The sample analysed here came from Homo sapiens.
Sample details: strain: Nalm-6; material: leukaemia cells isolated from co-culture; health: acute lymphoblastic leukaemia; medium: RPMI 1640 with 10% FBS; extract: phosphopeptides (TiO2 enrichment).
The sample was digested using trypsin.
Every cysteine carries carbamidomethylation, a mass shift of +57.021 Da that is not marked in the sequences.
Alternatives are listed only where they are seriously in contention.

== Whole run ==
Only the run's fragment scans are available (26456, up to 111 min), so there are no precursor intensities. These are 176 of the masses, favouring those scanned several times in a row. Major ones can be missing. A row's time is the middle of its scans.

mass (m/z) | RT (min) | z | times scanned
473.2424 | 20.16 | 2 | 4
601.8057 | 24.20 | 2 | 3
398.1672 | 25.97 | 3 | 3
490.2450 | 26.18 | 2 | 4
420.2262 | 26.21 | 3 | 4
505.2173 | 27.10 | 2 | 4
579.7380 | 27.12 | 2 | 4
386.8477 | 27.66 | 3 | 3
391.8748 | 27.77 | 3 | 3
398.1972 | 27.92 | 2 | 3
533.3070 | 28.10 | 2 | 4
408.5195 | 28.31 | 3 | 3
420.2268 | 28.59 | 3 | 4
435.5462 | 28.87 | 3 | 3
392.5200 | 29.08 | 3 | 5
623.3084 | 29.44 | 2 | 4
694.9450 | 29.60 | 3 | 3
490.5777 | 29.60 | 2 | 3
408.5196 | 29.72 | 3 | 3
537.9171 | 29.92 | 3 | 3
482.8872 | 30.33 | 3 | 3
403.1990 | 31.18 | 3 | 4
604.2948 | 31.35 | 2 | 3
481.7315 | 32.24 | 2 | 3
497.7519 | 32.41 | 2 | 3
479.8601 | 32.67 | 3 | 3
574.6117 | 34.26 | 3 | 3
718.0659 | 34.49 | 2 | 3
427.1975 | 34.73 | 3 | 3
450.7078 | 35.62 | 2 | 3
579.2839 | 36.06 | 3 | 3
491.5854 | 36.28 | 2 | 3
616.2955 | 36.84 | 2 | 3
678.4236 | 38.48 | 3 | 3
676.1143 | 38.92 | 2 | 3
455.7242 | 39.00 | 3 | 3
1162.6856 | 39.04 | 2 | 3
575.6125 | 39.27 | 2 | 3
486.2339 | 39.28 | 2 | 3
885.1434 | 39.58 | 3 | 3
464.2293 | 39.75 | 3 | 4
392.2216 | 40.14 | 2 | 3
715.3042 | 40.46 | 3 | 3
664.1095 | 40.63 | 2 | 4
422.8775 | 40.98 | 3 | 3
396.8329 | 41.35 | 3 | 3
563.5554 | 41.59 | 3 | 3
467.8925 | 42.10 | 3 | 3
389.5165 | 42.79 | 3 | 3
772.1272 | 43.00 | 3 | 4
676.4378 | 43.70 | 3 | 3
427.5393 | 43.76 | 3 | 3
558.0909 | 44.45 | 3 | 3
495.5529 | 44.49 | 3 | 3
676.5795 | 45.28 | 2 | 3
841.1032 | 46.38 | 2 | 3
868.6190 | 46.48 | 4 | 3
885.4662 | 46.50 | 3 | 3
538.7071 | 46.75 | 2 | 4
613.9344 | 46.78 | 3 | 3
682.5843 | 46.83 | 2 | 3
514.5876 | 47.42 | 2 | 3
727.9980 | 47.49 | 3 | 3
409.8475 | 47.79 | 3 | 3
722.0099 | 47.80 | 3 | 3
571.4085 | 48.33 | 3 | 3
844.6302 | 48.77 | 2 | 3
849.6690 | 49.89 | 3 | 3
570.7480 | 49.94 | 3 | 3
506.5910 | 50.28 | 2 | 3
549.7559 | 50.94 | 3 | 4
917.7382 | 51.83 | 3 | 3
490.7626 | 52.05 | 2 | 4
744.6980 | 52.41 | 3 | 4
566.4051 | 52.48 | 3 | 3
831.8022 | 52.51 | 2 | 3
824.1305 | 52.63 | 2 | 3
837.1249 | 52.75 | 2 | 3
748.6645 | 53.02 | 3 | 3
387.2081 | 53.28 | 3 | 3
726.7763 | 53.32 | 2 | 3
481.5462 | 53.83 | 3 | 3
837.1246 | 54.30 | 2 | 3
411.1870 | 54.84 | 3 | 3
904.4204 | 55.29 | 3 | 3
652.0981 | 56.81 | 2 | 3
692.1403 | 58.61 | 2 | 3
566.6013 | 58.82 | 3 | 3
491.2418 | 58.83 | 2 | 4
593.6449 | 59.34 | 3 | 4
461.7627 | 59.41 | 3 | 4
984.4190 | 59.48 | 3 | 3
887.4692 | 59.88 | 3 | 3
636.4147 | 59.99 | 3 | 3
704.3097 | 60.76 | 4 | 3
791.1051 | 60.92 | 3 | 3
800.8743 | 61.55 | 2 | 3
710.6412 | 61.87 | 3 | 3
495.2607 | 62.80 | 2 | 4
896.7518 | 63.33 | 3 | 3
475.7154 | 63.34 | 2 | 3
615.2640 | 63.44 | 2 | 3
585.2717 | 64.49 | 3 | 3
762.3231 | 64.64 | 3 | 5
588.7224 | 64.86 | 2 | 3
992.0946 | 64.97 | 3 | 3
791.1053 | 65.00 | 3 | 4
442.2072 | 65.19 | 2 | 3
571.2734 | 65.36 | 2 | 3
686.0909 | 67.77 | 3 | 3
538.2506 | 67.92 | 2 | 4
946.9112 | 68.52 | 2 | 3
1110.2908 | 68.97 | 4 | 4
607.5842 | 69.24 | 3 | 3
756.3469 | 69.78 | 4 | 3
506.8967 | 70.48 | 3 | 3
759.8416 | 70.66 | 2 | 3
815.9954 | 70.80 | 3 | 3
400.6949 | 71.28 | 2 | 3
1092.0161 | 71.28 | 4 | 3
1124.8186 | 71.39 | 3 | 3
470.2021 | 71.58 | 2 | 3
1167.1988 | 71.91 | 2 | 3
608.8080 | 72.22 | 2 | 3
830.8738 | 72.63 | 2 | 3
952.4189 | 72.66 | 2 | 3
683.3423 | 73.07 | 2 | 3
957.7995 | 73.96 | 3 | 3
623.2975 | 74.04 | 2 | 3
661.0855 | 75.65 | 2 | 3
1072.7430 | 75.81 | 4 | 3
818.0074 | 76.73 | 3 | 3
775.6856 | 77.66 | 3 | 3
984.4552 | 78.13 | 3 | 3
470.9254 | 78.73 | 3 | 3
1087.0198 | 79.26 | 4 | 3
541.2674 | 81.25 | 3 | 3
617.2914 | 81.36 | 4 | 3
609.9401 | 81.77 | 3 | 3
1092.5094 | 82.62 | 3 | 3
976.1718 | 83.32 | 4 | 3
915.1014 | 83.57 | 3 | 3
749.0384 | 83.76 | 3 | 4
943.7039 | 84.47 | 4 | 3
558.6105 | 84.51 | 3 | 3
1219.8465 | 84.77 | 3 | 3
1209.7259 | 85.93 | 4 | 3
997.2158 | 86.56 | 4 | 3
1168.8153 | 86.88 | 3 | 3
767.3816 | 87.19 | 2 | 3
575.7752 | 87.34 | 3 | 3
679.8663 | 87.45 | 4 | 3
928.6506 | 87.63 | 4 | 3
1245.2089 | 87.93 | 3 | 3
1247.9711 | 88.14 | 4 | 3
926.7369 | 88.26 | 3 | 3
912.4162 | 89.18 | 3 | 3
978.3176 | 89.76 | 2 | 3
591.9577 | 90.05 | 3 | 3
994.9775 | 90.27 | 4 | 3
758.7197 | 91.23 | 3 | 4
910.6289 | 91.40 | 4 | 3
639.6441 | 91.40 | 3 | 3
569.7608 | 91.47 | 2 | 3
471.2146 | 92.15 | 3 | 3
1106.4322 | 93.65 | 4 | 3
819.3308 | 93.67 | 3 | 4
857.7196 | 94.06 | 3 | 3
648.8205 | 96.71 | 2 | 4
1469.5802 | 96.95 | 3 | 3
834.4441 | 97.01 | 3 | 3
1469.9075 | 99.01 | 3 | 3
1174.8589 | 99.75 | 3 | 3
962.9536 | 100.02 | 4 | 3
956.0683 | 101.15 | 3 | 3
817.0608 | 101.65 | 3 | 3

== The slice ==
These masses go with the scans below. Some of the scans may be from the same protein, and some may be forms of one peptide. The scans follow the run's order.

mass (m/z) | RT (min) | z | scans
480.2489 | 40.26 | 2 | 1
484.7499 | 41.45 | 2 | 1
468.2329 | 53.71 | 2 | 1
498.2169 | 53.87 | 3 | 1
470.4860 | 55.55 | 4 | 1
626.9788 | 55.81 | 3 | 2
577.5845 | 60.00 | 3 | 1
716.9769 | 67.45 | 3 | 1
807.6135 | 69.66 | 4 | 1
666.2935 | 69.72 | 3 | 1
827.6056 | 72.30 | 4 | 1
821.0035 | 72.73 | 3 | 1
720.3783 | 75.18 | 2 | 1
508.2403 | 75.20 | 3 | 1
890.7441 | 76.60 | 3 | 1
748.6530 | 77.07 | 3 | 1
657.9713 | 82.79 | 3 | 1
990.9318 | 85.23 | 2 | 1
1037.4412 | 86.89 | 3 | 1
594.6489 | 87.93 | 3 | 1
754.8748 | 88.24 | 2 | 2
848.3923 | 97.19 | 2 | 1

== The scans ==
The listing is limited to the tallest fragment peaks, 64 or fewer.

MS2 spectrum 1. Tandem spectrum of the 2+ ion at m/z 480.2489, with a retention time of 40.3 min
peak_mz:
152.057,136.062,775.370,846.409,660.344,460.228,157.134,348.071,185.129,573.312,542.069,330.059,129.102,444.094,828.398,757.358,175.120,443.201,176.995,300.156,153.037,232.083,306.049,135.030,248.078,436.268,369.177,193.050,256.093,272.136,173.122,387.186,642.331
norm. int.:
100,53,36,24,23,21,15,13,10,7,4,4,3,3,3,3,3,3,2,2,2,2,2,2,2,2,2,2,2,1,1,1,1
Annotation:
- y1 +R, 175.120
- y4 +GNN, 460.228
- y5 +I, 573.312
- y6 +S, 660.344
- y7 +D, 775.370
- y8 +A, 846.409
- b2 +IA, 185.129
- b3 +D, 300.156
- b4 +S, 387.186
- y2-NH3, 272.136
- y4-NH3, 443.201
- y6-H2O, 642.331
- y7-H2O, 757.358
- y8-H2O, 828.398
- b4-H2O, 369.177
- a2, 157.134
Suggested sequence: IADSIGNNR
Confidence: confident
Close rivals: none found

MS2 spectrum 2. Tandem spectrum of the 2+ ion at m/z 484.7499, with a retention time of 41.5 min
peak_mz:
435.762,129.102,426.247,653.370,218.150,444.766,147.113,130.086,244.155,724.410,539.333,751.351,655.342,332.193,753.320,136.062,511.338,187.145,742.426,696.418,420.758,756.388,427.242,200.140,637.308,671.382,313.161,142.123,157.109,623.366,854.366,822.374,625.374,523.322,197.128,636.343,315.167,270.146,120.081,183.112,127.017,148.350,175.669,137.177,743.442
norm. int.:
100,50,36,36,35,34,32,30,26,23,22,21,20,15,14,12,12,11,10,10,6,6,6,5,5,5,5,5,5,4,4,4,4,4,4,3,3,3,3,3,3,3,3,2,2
Annotation:
- y1 +K, 147.113
- y2 +A, 218.150
- y3 +N, 332.193
- b5, 637.308
- b6 +N, 751.351
- y1-H2O, 129.102
- y1-NH3, 130.086
- y2-H2O, 200.140
- y3-NH3, 315.167
- b3-H3PO4, 313.161
- b4-H3PO4, 426.247
- b5-H3PO4, 539.333
- b6-H3PO4, 653.370
- b7-H3PO4, 724.410
- precursor-H3PO4^2, 435.762
Suggested sequence: RSS[+79.9663]LLNAK
Confidence: tentative
Close rivals: RS[+79.9663]SLLNAK - doubtful

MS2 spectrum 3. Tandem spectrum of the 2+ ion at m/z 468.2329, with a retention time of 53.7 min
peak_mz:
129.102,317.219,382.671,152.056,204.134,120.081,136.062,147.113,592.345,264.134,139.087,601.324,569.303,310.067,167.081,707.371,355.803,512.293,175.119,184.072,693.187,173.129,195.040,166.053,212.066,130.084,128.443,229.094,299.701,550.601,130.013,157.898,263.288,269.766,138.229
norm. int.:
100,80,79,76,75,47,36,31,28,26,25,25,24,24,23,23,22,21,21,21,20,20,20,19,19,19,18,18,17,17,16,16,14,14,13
Annotation:
- y1 +K, 147.113
- y2 +G, 204.134
- y3 +L, 317.219
- y5 +FQ, 592.345
- y6 +D, 707.371
- b2 +NN, 229.094
- y1-H2O, 129.102
- y1-NH3, 130.084
- b2-NH3, 212.066
- imm. F, 120.081
Suggested sequence: NNDFQLGK
Confidence: confident
Close rivals: none found

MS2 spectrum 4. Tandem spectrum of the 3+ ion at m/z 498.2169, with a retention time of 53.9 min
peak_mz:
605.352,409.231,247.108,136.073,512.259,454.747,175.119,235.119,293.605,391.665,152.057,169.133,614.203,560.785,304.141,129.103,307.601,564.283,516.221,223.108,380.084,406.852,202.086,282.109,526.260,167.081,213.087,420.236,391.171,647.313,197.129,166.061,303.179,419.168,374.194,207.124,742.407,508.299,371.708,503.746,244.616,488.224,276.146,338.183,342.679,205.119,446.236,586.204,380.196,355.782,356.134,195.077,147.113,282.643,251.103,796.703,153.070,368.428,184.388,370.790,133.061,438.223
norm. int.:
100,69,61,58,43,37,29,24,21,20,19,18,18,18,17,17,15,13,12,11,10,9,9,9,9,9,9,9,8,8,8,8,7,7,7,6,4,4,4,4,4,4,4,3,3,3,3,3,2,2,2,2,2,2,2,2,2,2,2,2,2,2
Annotation:
- y1 +R, 175.119
- y3 +PH, 409.231
- y3^2, 205.119
- y4 +V, 508.299
- y5 +P, 605.352
- y5^2, 303.179
- y6 +H, 742.407
- y6^2, 371.708
- y7^2 +P, 420.236
- y10^3 +PDS[+79.9663], 406.852
- y8-H3PO4^2, 454.747
- y9-H3PO4^2, 512.259
- y10-H3PO4^2, 560.785
- a2, 247.108
- internal PV-CO, 169.133
- internal PV, 197.129
- internal PH-CO, 207.124
- internal PD, 213.087
- internal PH, 235.119
- internal PDS[+79.9663], 380.084
- imm. Y, 136.073
Suggested sequence: [-17.0265]-QYPDS[+79.9663]PHPVPHR
Confidence: confident
Close rivals: none found

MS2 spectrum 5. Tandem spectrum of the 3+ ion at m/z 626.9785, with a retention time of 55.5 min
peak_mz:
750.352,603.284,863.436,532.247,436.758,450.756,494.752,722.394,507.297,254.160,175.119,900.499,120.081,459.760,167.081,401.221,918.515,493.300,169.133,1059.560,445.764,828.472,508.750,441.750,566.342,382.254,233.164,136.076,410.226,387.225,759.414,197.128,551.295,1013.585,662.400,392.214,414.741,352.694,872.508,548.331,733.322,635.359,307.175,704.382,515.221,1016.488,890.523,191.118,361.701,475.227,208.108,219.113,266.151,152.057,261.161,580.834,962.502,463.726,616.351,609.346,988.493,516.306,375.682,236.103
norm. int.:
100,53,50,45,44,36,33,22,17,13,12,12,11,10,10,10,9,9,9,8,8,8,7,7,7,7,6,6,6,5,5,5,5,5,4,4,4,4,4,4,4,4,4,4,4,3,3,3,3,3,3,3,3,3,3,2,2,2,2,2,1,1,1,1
Annotation:
- y1 +R, 175.119
- y4 +GQD, 475.227
- y5 +G, 532.247
- y6 +A, 603.284
- y7 +F, 750.352
- y7^2, 375.682
- y8 +I, 863.436
- y9 +V, 962.502
- y10 +P, 1059.560
- b2 +RP, 254.160
- b3 +K, 382.254
- b5 +PS, 566.342
- b9, 1016.488
- b9^2, 508.750
- y5-NH3, 515.221
- y7-NH3, 733.322
- b5-H2O, 548.331
- b6-H2O, 635.359
- b7-H3PO4, 722.394
- b7-H3PO4^2, 361.701
- b8-H3PO4^2, 410.226
- b9-H3PO4, 918.515
- b9-H3PO4^2, 459.760
- b10-H3PO4^2, 516.306
- a9, 988.493
- internal PV-CO, 169.133
- internal FA-CO, 191.118
- internal PV, 197.128
- internal FA, 219.113
- internal IF-CO, 233.164
- internal IF, 261.161
- imm. F, 120.081
Suggested sequence: RPKPSSS[+79.9663]PVIFAGGQDR
Confidence: leaning
Close rivals: RPKPSS[+79.9663]SPVIFAGGQDR - doubtful

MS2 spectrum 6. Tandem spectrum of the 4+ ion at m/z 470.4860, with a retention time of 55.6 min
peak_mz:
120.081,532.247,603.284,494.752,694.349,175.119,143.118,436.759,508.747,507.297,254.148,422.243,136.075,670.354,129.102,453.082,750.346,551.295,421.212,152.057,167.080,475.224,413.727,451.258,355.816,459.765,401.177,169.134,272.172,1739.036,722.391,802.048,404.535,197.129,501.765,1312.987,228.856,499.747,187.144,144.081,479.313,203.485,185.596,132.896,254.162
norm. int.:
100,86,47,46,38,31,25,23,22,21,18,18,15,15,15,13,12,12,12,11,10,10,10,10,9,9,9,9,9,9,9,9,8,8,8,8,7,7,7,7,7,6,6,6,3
Annotation:
- y1 +R, 175.119
- y4 +GQD, 475.224
- y5 +G, 532.247
- y6 +A, 603.284
- y7 +F, 750.346
- b2 +RP, 254.162
- b4 +KP, 479.313
- b9^2, 508.747
- y3-NH3, 401.177
- b7-H3PO4, 722.391
- b9-H3PO4^2, 459.765
- b9-H2O^2, 499.747
- b13-NH3^2, 694.349
- internal PV-CO, 169.134
- internal PV, 197.129
- imm. F, 120.081
Suggested sequence: RPKPSSS[+79.9663]PVIFAGGQDR
Confidence: tentative
Close rivals: RPKPS[+79.9663]SSPVIFAGGQDR - doubtful; RPKPSS[+79.9663]SPVIFAGGQDR - doubtful

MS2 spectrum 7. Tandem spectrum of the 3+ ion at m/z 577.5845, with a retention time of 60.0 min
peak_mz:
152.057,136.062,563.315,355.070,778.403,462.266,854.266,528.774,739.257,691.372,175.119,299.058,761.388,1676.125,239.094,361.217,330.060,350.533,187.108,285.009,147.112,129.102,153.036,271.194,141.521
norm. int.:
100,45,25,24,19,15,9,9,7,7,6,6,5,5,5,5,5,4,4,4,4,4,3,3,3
Annotation:
- y1 +R, 175.119
- y3 +VS, 361.217
- y4 +T, 462.266
- y5 +T, 563.315
- y6 +Q, 691.372
- y7 +S, 778.403
- b5, 739.257
- b6 +D, 854.266
- y7-NH3, 761.388
Suggested sequence: WES[+79.9663]QQDVSQTTVSR
Confidence: confident
Close rivals: none found

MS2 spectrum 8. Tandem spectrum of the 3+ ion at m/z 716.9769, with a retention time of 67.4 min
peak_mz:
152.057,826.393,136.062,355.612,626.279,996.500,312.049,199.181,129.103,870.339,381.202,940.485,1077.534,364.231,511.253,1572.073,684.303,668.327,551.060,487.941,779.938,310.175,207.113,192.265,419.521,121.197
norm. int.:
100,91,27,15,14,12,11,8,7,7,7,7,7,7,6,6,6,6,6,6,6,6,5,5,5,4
Annotation:
- y2 +YK, 310.175
- y4 +NS, 511.253
- y5 +D, 626.279
- y7 +SL, 826.393
- y9 +GI, 996.500
- b3 +IIH, 364.231
- y1-H2O, 129.103
- a2, 199.181
Suggested sequence: IIHGSES[+79.9663]M[+15.9949]DSGISLDNSYK
Confidence: doubtful
Close rivals: IIHGS[+79.9663]ESM[+15.9949]DSGISLDNSYK - doubtful; IIHGSESM[+15.9949]DS[+79.9663]GISLDNSYK - doubtful

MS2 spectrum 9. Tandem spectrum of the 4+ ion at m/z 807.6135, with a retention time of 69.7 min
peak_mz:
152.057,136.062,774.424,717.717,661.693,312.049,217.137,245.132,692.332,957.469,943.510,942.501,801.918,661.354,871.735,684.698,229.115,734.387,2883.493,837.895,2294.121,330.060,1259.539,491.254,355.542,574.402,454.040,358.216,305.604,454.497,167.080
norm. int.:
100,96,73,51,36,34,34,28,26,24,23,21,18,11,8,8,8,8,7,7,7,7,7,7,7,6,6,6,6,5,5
Annotation:
- y5, 491.254
- y7 +NS, 692.332
- b2 +ML, 245.132
- b3 +L, 358.216
- a2, 217.137
Suggested sequence: MLLAAGSAASGNNHRDDDTASVTS[+79.9663]LNSSATGR
Confidence: doubtful
Close rivals: MLLAAGSAASGNNHRDDDTASVT[+79.9663]SLNSSATGR - doubtful; MLLAAGSAASGNNHRDDDTAS[+79.9663]VTSLNSSATGR - doubtful; MLLAAGS[+79.9663]AASGNNHRDDDTASVTSLNSSATGR - doubtful

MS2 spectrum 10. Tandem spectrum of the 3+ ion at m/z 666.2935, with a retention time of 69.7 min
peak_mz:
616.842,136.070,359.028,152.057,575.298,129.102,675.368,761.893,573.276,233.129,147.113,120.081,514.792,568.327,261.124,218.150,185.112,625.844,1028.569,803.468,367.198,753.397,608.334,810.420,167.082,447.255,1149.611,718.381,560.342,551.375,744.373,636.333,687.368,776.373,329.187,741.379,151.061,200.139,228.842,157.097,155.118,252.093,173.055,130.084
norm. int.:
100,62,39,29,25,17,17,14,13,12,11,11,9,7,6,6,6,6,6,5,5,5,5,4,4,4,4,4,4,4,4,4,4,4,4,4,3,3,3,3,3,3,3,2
Annotation:
- y1 +K, 147.113
- y2 +A, 218.150
- y4 +TQ, 447.255
- y5 +L, 560.342
- y6 +D, 675.368
- y7 +K, 803.468
- y9 +PQ, 1028.569
- y9^2, 514.792
- b2 +YP, 261.124
- y1-H2O, 129.102
- y1-NH3, 130.084
- y2-H2O, 200.139
- y3-NH3, 329.187
- y12-H3PO4^2, 636.333
- y14-H3PO4^2, 776.373
- a2, 233.129
Suggested sequence: YPSS[+79.9663]ISSS[+79.9663]PQKDLTQAK
Confidence: tentative
Close rivals: YPSS[+79.9663]IS[+79.9663]SSPQKDLTQAK - doubtful; YPSS[+79.9663]ISS[+79.9663]SPQKDLTQAK - doubtful; YPS[+79.9663]SISSS[+79.9663]PQKDLTQAK - doubtful

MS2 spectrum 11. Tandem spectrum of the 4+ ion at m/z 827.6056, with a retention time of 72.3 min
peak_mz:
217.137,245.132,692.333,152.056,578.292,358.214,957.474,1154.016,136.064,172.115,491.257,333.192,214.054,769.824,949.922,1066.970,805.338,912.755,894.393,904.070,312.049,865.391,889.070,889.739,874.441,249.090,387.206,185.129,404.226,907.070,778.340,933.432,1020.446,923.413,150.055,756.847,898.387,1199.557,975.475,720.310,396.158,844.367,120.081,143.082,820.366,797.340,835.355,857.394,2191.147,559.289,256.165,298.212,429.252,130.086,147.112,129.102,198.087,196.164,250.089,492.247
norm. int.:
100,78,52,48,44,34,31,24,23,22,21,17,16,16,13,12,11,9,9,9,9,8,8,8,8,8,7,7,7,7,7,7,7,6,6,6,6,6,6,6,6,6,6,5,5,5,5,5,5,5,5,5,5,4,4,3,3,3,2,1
Annotation:
- y3 +TGR, 333.192
- y4 +A, 404.226
- y5 +S, 491.257
- y6 +S, 578.292
- y7 +N, 692.333
- b2 +ML, 245.132
- b3 +L, 358.214
- b4 +A, 429.252
- y9-H3PO4, 874.441
- y10-H3PO4, 975.475
- a2, 217.137
- internal AA, 143.082
- internal LA, 185.129
- internal LAA, 256.165
- internal LLA, 298.212
Suggested sequence: MLLAAGSAASGNNHRDDDTAS[+79.9663]VTS[+79.9663]LNSSATGR
Confidence: doubtful
Close rivals: MLLAAGS[+79.9663]AASGNNHRDDDTASVTS[+79.9663]LNSSATGR - doubtful; MLLAAGSAAS[+79.9663]GNNHRDDDTASVTS[+79.9663]LNSSATGR - doubtful; MLLAAGSAASGNNHRDDDT[+79.9663]ASVTS[+79.9663]LNSSATGR - doubtful

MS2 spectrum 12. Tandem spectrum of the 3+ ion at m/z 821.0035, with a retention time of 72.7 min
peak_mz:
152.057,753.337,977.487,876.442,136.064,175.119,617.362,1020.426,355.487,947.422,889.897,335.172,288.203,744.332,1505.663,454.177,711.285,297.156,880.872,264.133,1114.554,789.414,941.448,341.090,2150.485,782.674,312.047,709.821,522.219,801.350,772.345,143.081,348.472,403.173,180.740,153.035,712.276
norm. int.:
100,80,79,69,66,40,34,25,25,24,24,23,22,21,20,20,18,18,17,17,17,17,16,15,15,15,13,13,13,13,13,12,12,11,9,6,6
Annotation:
- y1 +R, 175.119
- y2 +L, 288.203
- y5 +SLE, 617.362
- y7 +GD, 789.414
- y8 +S, 876.442
- y9 +T, 977.487
- y10 +H, 1114.554
- y13^2 +SGC, 709.821
- y14 +S, 1505.663
- y14^2, 753.337
- y16^2 +CI, 889.897
- y14-H2O^2, 744.332
Suggested sequence: QCS[+79.9663]LNCISSGCHTSGDSLELR
Confidence: confident
Close rivals: none found

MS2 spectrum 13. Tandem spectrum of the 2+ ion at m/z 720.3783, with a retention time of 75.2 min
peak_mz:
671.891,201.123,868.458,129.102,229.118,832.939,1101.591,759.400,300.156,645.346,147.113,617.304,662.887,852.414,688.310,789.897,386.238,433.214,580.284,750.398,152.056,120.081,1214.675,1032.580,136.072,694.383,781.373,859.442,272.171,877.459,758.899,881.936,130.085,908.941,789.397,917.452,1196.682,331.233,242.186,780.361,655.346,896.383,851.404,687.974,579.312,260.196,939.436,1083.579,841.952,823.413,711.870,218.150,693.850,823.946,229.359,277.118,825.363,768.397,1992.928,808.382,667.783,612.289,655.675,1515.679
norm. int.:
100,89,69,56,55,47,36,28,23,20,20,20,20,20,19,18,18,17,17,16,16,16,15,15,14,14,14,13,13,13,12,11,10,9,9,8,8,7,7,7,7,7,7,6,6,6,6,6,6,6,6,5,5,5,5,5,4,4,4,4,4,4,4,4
Annotation: -
Suggested sequence: no peptide assigned

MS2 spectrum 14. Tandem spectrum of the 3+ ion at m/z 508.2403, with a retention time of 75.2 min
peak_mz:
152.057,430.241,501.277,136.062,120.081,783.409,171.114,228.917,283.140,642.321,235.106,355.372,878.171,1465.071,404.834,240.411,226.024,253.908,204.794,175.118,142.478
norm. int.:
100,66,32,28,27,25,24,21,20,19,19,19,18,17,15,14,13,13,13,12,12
Annotation:
- y1 +R, 175.118
- y4 +PTG, 430.241
- y5 +A, 501.277
- y8 +PGQ, 783.409
- b2 +SF, 235.106
- b6-H3PO4, 642.321
- internal QPG, 283.140
- imm. F, 120.081
Suggested sequence: SFS[+79.9663]PLQPGQAPTGR
Confidence: fairly confident
Close rivals: none found

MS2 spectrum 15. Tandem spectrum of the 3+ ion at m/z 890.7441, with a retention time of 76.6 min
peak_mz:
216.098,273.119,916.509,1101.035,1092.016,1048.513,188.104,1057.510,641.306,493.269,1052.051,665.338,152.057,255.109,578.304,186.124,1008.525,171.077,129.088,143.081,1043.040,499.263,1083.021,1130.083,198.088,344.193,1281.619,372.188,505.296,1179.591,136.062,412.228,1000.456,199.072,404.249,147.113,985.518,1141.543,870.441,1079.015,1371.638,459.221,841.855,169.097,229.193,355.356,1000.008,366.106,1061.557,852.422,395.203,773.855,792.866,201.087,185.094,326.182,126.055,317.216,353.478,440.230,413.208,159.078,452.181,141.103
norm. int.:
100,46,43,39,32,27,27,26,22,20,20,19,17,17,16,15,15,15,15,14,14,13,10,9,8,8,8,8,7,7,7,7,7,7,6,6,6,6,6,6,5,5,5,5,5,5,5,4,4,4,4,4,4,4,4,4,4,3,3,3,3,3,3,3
Annotation:
- y1 +K, 147.113
- y3 +GL, 317.216
- y4 +S, 404.249
- y5 +T, 505.296
- y9, 916.509
- y12 +PTS[+79.9663], 1281.619
- y12^2, 641.306
- b2 +NT, 216.098
- b3 +G, 273.119
- b4 +V, 372.188
- b5 +S, 459.221
- b9, 870.441
- y10-H3PO4, 985.518
- y10-H3PO4^2, 493.269
- y21-H3PO4^2, 1057.510
- y22-H3PO4^2, 1101.035
- b2-H2O, 198.088
- b2-NH3, 199.072
- b3-H2O, 255.109
- b9-H2O, 852.422
- a2, 188.104
- a4, 344.193
- internal PA-CO, 141.103
- internal TG, 159.078
- internal PA, 169.097
- internal SP, 185.094
- internal PTS[+79.9663], 366.106
- internal PASR, 412.228
Suggested sequence: NTGVSPASRPS[+79.9663]PGTPTS[+79.9663]PSNLTSGLK
Confidence: leaning
Close rivals: NTGVSPASRPSPGT[+79.9663]PTS[+79.9663]PSNLTSGLK - doubtful

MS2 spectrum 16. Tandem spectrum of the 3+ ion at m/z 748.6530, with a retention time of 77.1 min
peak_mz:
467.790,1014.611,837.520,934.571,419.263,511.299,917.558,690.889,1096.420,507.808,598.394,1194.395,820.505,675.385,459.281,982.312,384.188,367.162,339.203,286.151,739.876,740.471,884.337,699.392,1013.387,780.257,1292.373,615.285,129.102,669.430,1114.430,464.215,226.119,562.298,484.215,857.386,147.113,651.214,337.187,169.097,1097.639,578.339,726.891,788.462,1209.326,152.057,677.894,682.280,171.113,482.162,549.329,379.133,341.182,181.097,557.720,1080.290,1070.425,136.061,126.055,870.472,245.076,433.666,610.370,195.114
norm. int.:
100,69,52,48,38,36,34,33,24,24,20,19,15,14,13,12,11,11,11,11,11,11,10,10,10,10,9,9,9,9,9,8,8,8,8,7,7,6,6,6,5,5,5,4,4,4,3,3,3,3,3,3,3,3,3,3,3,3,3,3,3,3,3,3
Annotation:
- y1 +K, 147.113
- y5, 598.394
- y6 +A, 669.430
- y7 +A, 740.471
- y8 +P, 837.520
- y8^2, 419.263
- y9 +P, 934.571
- y9^2, 467.790
- b2 +RE, 286.151
- b8, 1080.290
- b9 +E, 1209.326
- y1-H2O, 129.102
- y9-NH3^2, 459.281
- y14-NH3^2, 739.876
- b4-H3PO4, 484.215
- b5-H3PO4, 651.214
- b6-H3PO4, 780.257
- b8-H3PO4, 982.312
- b10-H2O, 1292.373
- internal PA, 169.097
- internal PP, 195.114
- internal PQ, 226.119
- internal DE, 245.076
- internal PPAA, 337.187
- internal PQL, 339.203
- internal PPAAPQ, 562.298
Suggested sequence: RES[+79.9663]ES[+79.9663]ESDETPPAAPQLIK
Confidence: fairly confident
Close rivals: RES[+79.9663]ESES[+79.9663]DETPPAAPQLIK - doubtful

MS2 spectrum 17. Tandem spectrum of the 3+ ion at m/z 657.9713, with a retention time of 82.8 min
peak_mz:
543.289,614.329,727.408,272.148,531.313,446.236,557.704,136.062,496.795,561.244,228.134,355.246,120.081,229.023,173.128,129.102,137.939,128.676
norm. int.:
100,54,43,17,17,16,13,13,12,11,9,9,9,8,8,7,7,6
Annotation:
- y4, 446.236
- y5 +P, 543.289
- y5^2, 272.148
- y6 +A, 614.329
- y7 +L, 727.408
- b5-H3PO4, 561.244
- b10-H2O^2, 557.704
Suggested sequence: S[+79.9663]PEHQPSAMSLLAPPSSR
Confidence: leaning
Close rivals: none found

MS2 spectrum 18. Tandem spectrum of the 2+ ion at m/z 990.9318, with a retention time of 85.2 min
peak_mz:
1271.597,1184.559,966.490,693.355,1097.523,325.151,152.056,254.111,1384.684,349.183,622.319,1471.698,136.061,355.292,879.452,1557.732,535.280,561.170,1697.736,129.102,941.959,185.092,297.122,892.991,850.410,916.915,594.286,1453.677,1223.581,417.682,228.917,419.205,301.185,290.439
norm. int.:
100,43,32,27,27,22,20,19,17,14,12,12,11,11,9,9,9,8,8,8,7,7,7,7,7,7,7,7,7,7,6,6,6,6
Annotation:
- y3 +SSR, 349.183
- y5 +SV, 535.280
- y6 +S, 622.319
- y7 +A, 693.355
- y9 +SV, 879.452
- y10 +S, 966.490
- y11 +M, 1097.523
- y12 +S, 1184.559
- y13 +S, 1271.597
- y14 +L, 1384.684
- y15 +S, 1471.698
- b2 +SP, 185.092
- y15-H2O, 1453.677
- b3-H3PO4, 254.111
- b4-H3PO4, 325.151
- precursor-H3PO4^2, 941.959
Suggested sequence: SPS[+79.9663]ASSLSSMSSVASSVSSR
Confidence: leaning
Close rivals: SPSAS[+79.9663]SLSSMSSVASSVSSR - doubtful; S[+79.9663]PSASSLSSMSSVASSVSSR - doubtful; SPSASS[+79.9663]LSSMSSVASSVSSR - doubtful

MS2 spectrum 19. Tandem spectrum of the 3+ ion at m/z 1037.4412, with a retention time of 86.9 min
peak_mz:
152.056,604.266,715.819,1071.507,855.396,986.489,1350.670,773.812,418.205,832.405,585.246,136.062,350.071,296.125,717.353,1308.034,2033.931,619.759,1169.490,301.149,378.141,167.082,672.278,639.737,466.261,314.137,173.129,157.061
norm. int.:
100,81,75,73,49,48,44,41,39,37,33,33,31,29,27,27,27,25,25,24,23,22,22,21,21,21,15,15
Annotation:
- y3 +ERN, 418.205
- y5 +GE, 604.266
- y6 +L, 717.353
- y10, 1169.490
- y10^2, 585.246
- y13^2 +PLS[+79.9663], 773.812
- b3 +NSV, 301.149
- y10-H3PO4, 1071.507
- y11-H3PO4^2, 619.759
- b7-NH3, 672.278
- internal PSE-H2O, 296.125
- internal PSE, 314.137
- internal PLS[+79.9663], 378.141
Suggested sequence: NSVDTATSSSLSTPSEPLS[+79.9663]PTSS[+79.9663]LGEERN
Confidence: tentative
Close rivals: NSVDTATSSSLSTPSEPLS[+79.9663]PTS[+79.9663]SLGEERN - doubtful; NSVDTATSSSLSTPSEPLS[+79.9663]PT[+79.9663]SSLGEERN - doubtful

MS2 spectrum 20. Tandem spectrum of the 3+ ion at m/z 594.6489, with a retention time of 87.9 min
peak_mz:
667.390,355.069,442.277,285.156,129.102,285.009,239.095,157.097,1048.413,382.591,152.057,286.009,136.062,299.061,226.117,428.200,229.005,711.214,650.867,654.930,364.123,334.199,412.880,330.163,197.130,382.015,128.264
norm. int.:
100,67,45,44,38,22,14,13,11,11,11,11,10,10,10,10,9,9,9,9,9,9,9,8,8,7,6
Annotation:
- y4, 442.277
- y6 +PQ, 667.390
- y6^2, 334.199
- b2 +GV, 157.097
- b3 +Q, 285.156
- y13-H3PO4^2, 650.867
- a2, 129.102
- internal VP, 197.130
- internal PQ, 226.117
Suggested sequence: GVQVPVS[+79.9663]PGTIPQPVAR
Confidence: leaning
Close rivals: GVQVPVSPGT[+79.9663]IPQPVAR - doubtful

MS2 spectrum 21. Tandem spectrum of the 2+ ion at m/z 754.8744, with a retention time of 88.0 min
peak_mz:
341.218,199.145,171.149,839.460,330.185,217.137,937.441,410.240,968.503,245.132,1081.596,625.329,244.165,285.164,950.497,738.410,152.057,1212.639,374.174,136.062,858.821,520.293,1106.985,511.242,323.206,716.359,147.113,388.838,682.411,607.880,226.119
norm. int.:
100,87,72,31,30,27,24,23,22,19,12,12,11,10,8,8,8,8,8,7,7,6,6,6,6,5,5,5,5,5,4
Annotation:
- y1 +K, 147.113
- y2 +P, 244.165
- y3 +P, 341.218
- y8, 937.441
- b2 +VV, 199.145
- b3 +M, 330.185
- y3-H2O, 323.206
- y4-H3PO4, 410.240
- y6-H3PO4, 625.329
- y7-H3PO4, 738.410
- y8-H3PO4, 839.460
- y9-H3PO4, 968.503
- y10-H3PO4, 1081.596
- y11-H3PO4, 1212.639
- a2, 171.149
- internal ML-CO, 217.137
- internal ML, 245.132
- internal MLE, 374.174
Suggested sequence: VVMLETLSQS[+79.9663]PPK
Confidence: fairly confident
Close rivals: VVMLETLS[+79.9663]QSPPK - doubtful

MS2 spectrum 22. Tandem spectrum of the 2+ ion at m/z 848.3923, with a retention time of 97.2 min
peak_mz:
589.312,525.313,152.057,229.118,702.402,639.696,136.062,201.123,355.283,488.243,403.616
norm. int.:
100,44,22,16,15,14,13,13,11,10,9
Annotation:
- y5, 589.312
- y6 +L, 702.402
- b2 +DL, 229.118
- y5-CH4SO, 525.313
- a2, 201.123
Suggested sequence: DLIS[+79.9663]NNEQLPM[+15.9949]LGR
Confidence: tentative
Close rivals: none found

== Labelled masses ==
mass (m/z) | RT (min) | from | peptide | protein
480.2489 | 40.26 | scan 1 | IADSIGNNR | NEDD1
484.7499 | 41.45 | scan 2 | RSS[+79.9663]LLNAK (site uncertain) | RAPGEF6 (or a close relative)
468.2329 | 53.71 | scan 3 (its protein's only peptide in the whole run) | NNDFQLGK | ING3 (rests on one peptide)
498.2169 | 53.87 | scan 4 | [-17.0265]-QYPDS[+79.9663]PHPVPHR | RPRD2
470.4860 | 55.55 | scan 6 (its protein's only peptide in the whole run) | RPKPSSS[+79.9663]PVIFAGGQDR (site uncertain) | PCBP2 (rests on one peptide)
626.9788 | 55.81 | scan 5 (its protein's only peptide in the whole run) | RPKPSSS[+79.9663]PVIFAGGQDR (site uncertain) | PCBP2 (rests on one peptide)
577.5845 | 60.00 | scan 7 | WES[+79.9663]QQDVSQTTVSR | KIF13B
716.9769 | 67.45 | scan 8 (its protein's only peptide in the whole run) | IIHGSES[+79.9663]M[+15.9949]DSGISLDNSYK (site uncertain) | CASP3 (rests on one peptide)
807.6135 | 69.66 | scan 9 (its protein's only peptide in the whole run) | MLLAAGSAASGNNHRDDDTASVTS[+79.9663]LNSSATGR (only a guess) | TAF1, if the peptide is right (rests on one peptide)
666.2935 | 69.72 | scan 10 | YPSS[+79.9663]ISSS[+79.9663]PQKDLTQAK (site uncertain) | UBAP2L
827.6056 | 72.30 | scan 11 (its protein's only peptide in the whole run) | MLLAAGSAASGNNHRDDDTAS[+79.9663]VTS[+79.9663]LNSSATGR (only a guess) | TAF1, if the peptide is right (rests on one peptide)
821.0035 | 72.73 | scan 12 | QCS[+79.9663]LNCISSGCHTSGDSLELR | TASOR2
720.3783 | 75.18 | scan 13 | unknown | -
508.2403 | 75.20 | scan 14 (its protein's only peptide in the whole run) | SFS[+79.9663]PLQPGQAPTGR | ATG9A (rests on one peptide)
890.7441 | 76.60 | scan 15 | NTGVSPASRPS[+79.9663]PGTPTS[+79.9663]PSNLTSGLK (site uncertain) | RPRD2
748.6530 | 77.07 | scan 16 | RES[+79.9663]ES[+79.9663]ESDETPPAAPQLIK (site uncertain) | DKC1
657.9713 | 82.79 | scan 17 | S[+79.9663]PEHQPSAMSLLAPPSSR (uncertain) | CIT, if the peptide is right
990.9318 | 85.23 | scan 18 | SPS[+79.9663]ASSLSSMSSVASSVSSR (site uncertain) | CLIP1
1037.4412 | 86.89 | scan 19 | NSVDTATSSSLSTPSEPLS[+79.9663]PTSS[+79.9663]LGEERN (site uncertain) | GYS1
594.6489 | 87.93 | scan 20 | GVQVPVS[+79.9663]PGTIPQPVAR (site uncertain) | JADE1
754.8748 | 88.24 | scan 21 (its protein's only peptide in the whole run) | VVMLETLSQS[+79.9663]PPK (site uncertain) | PCBP2 (rests on one peptide)
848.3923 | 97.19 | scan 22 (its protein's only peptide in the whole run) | DLIS[+79.9663]NNEQLPM[+15.9949]LGR (uncertain) | CD74, if the peptide is right (rests on one peptide)

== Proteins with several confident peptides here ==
- Scans 4 and 15: 2 peptides of Regulation of nuclear pre-mRNA domain-containing protein 2 (RPRD2, Q5VT52). These scans cover residues 469-494 and 961-972 of its 1461 residues.
- Scans 5, 6 and 21: 2 peptides of Poly(rC)-binding protein 2 (PCBP2, Q15366). These scans cover residues 164-176 and 183-199 of its 365 residues.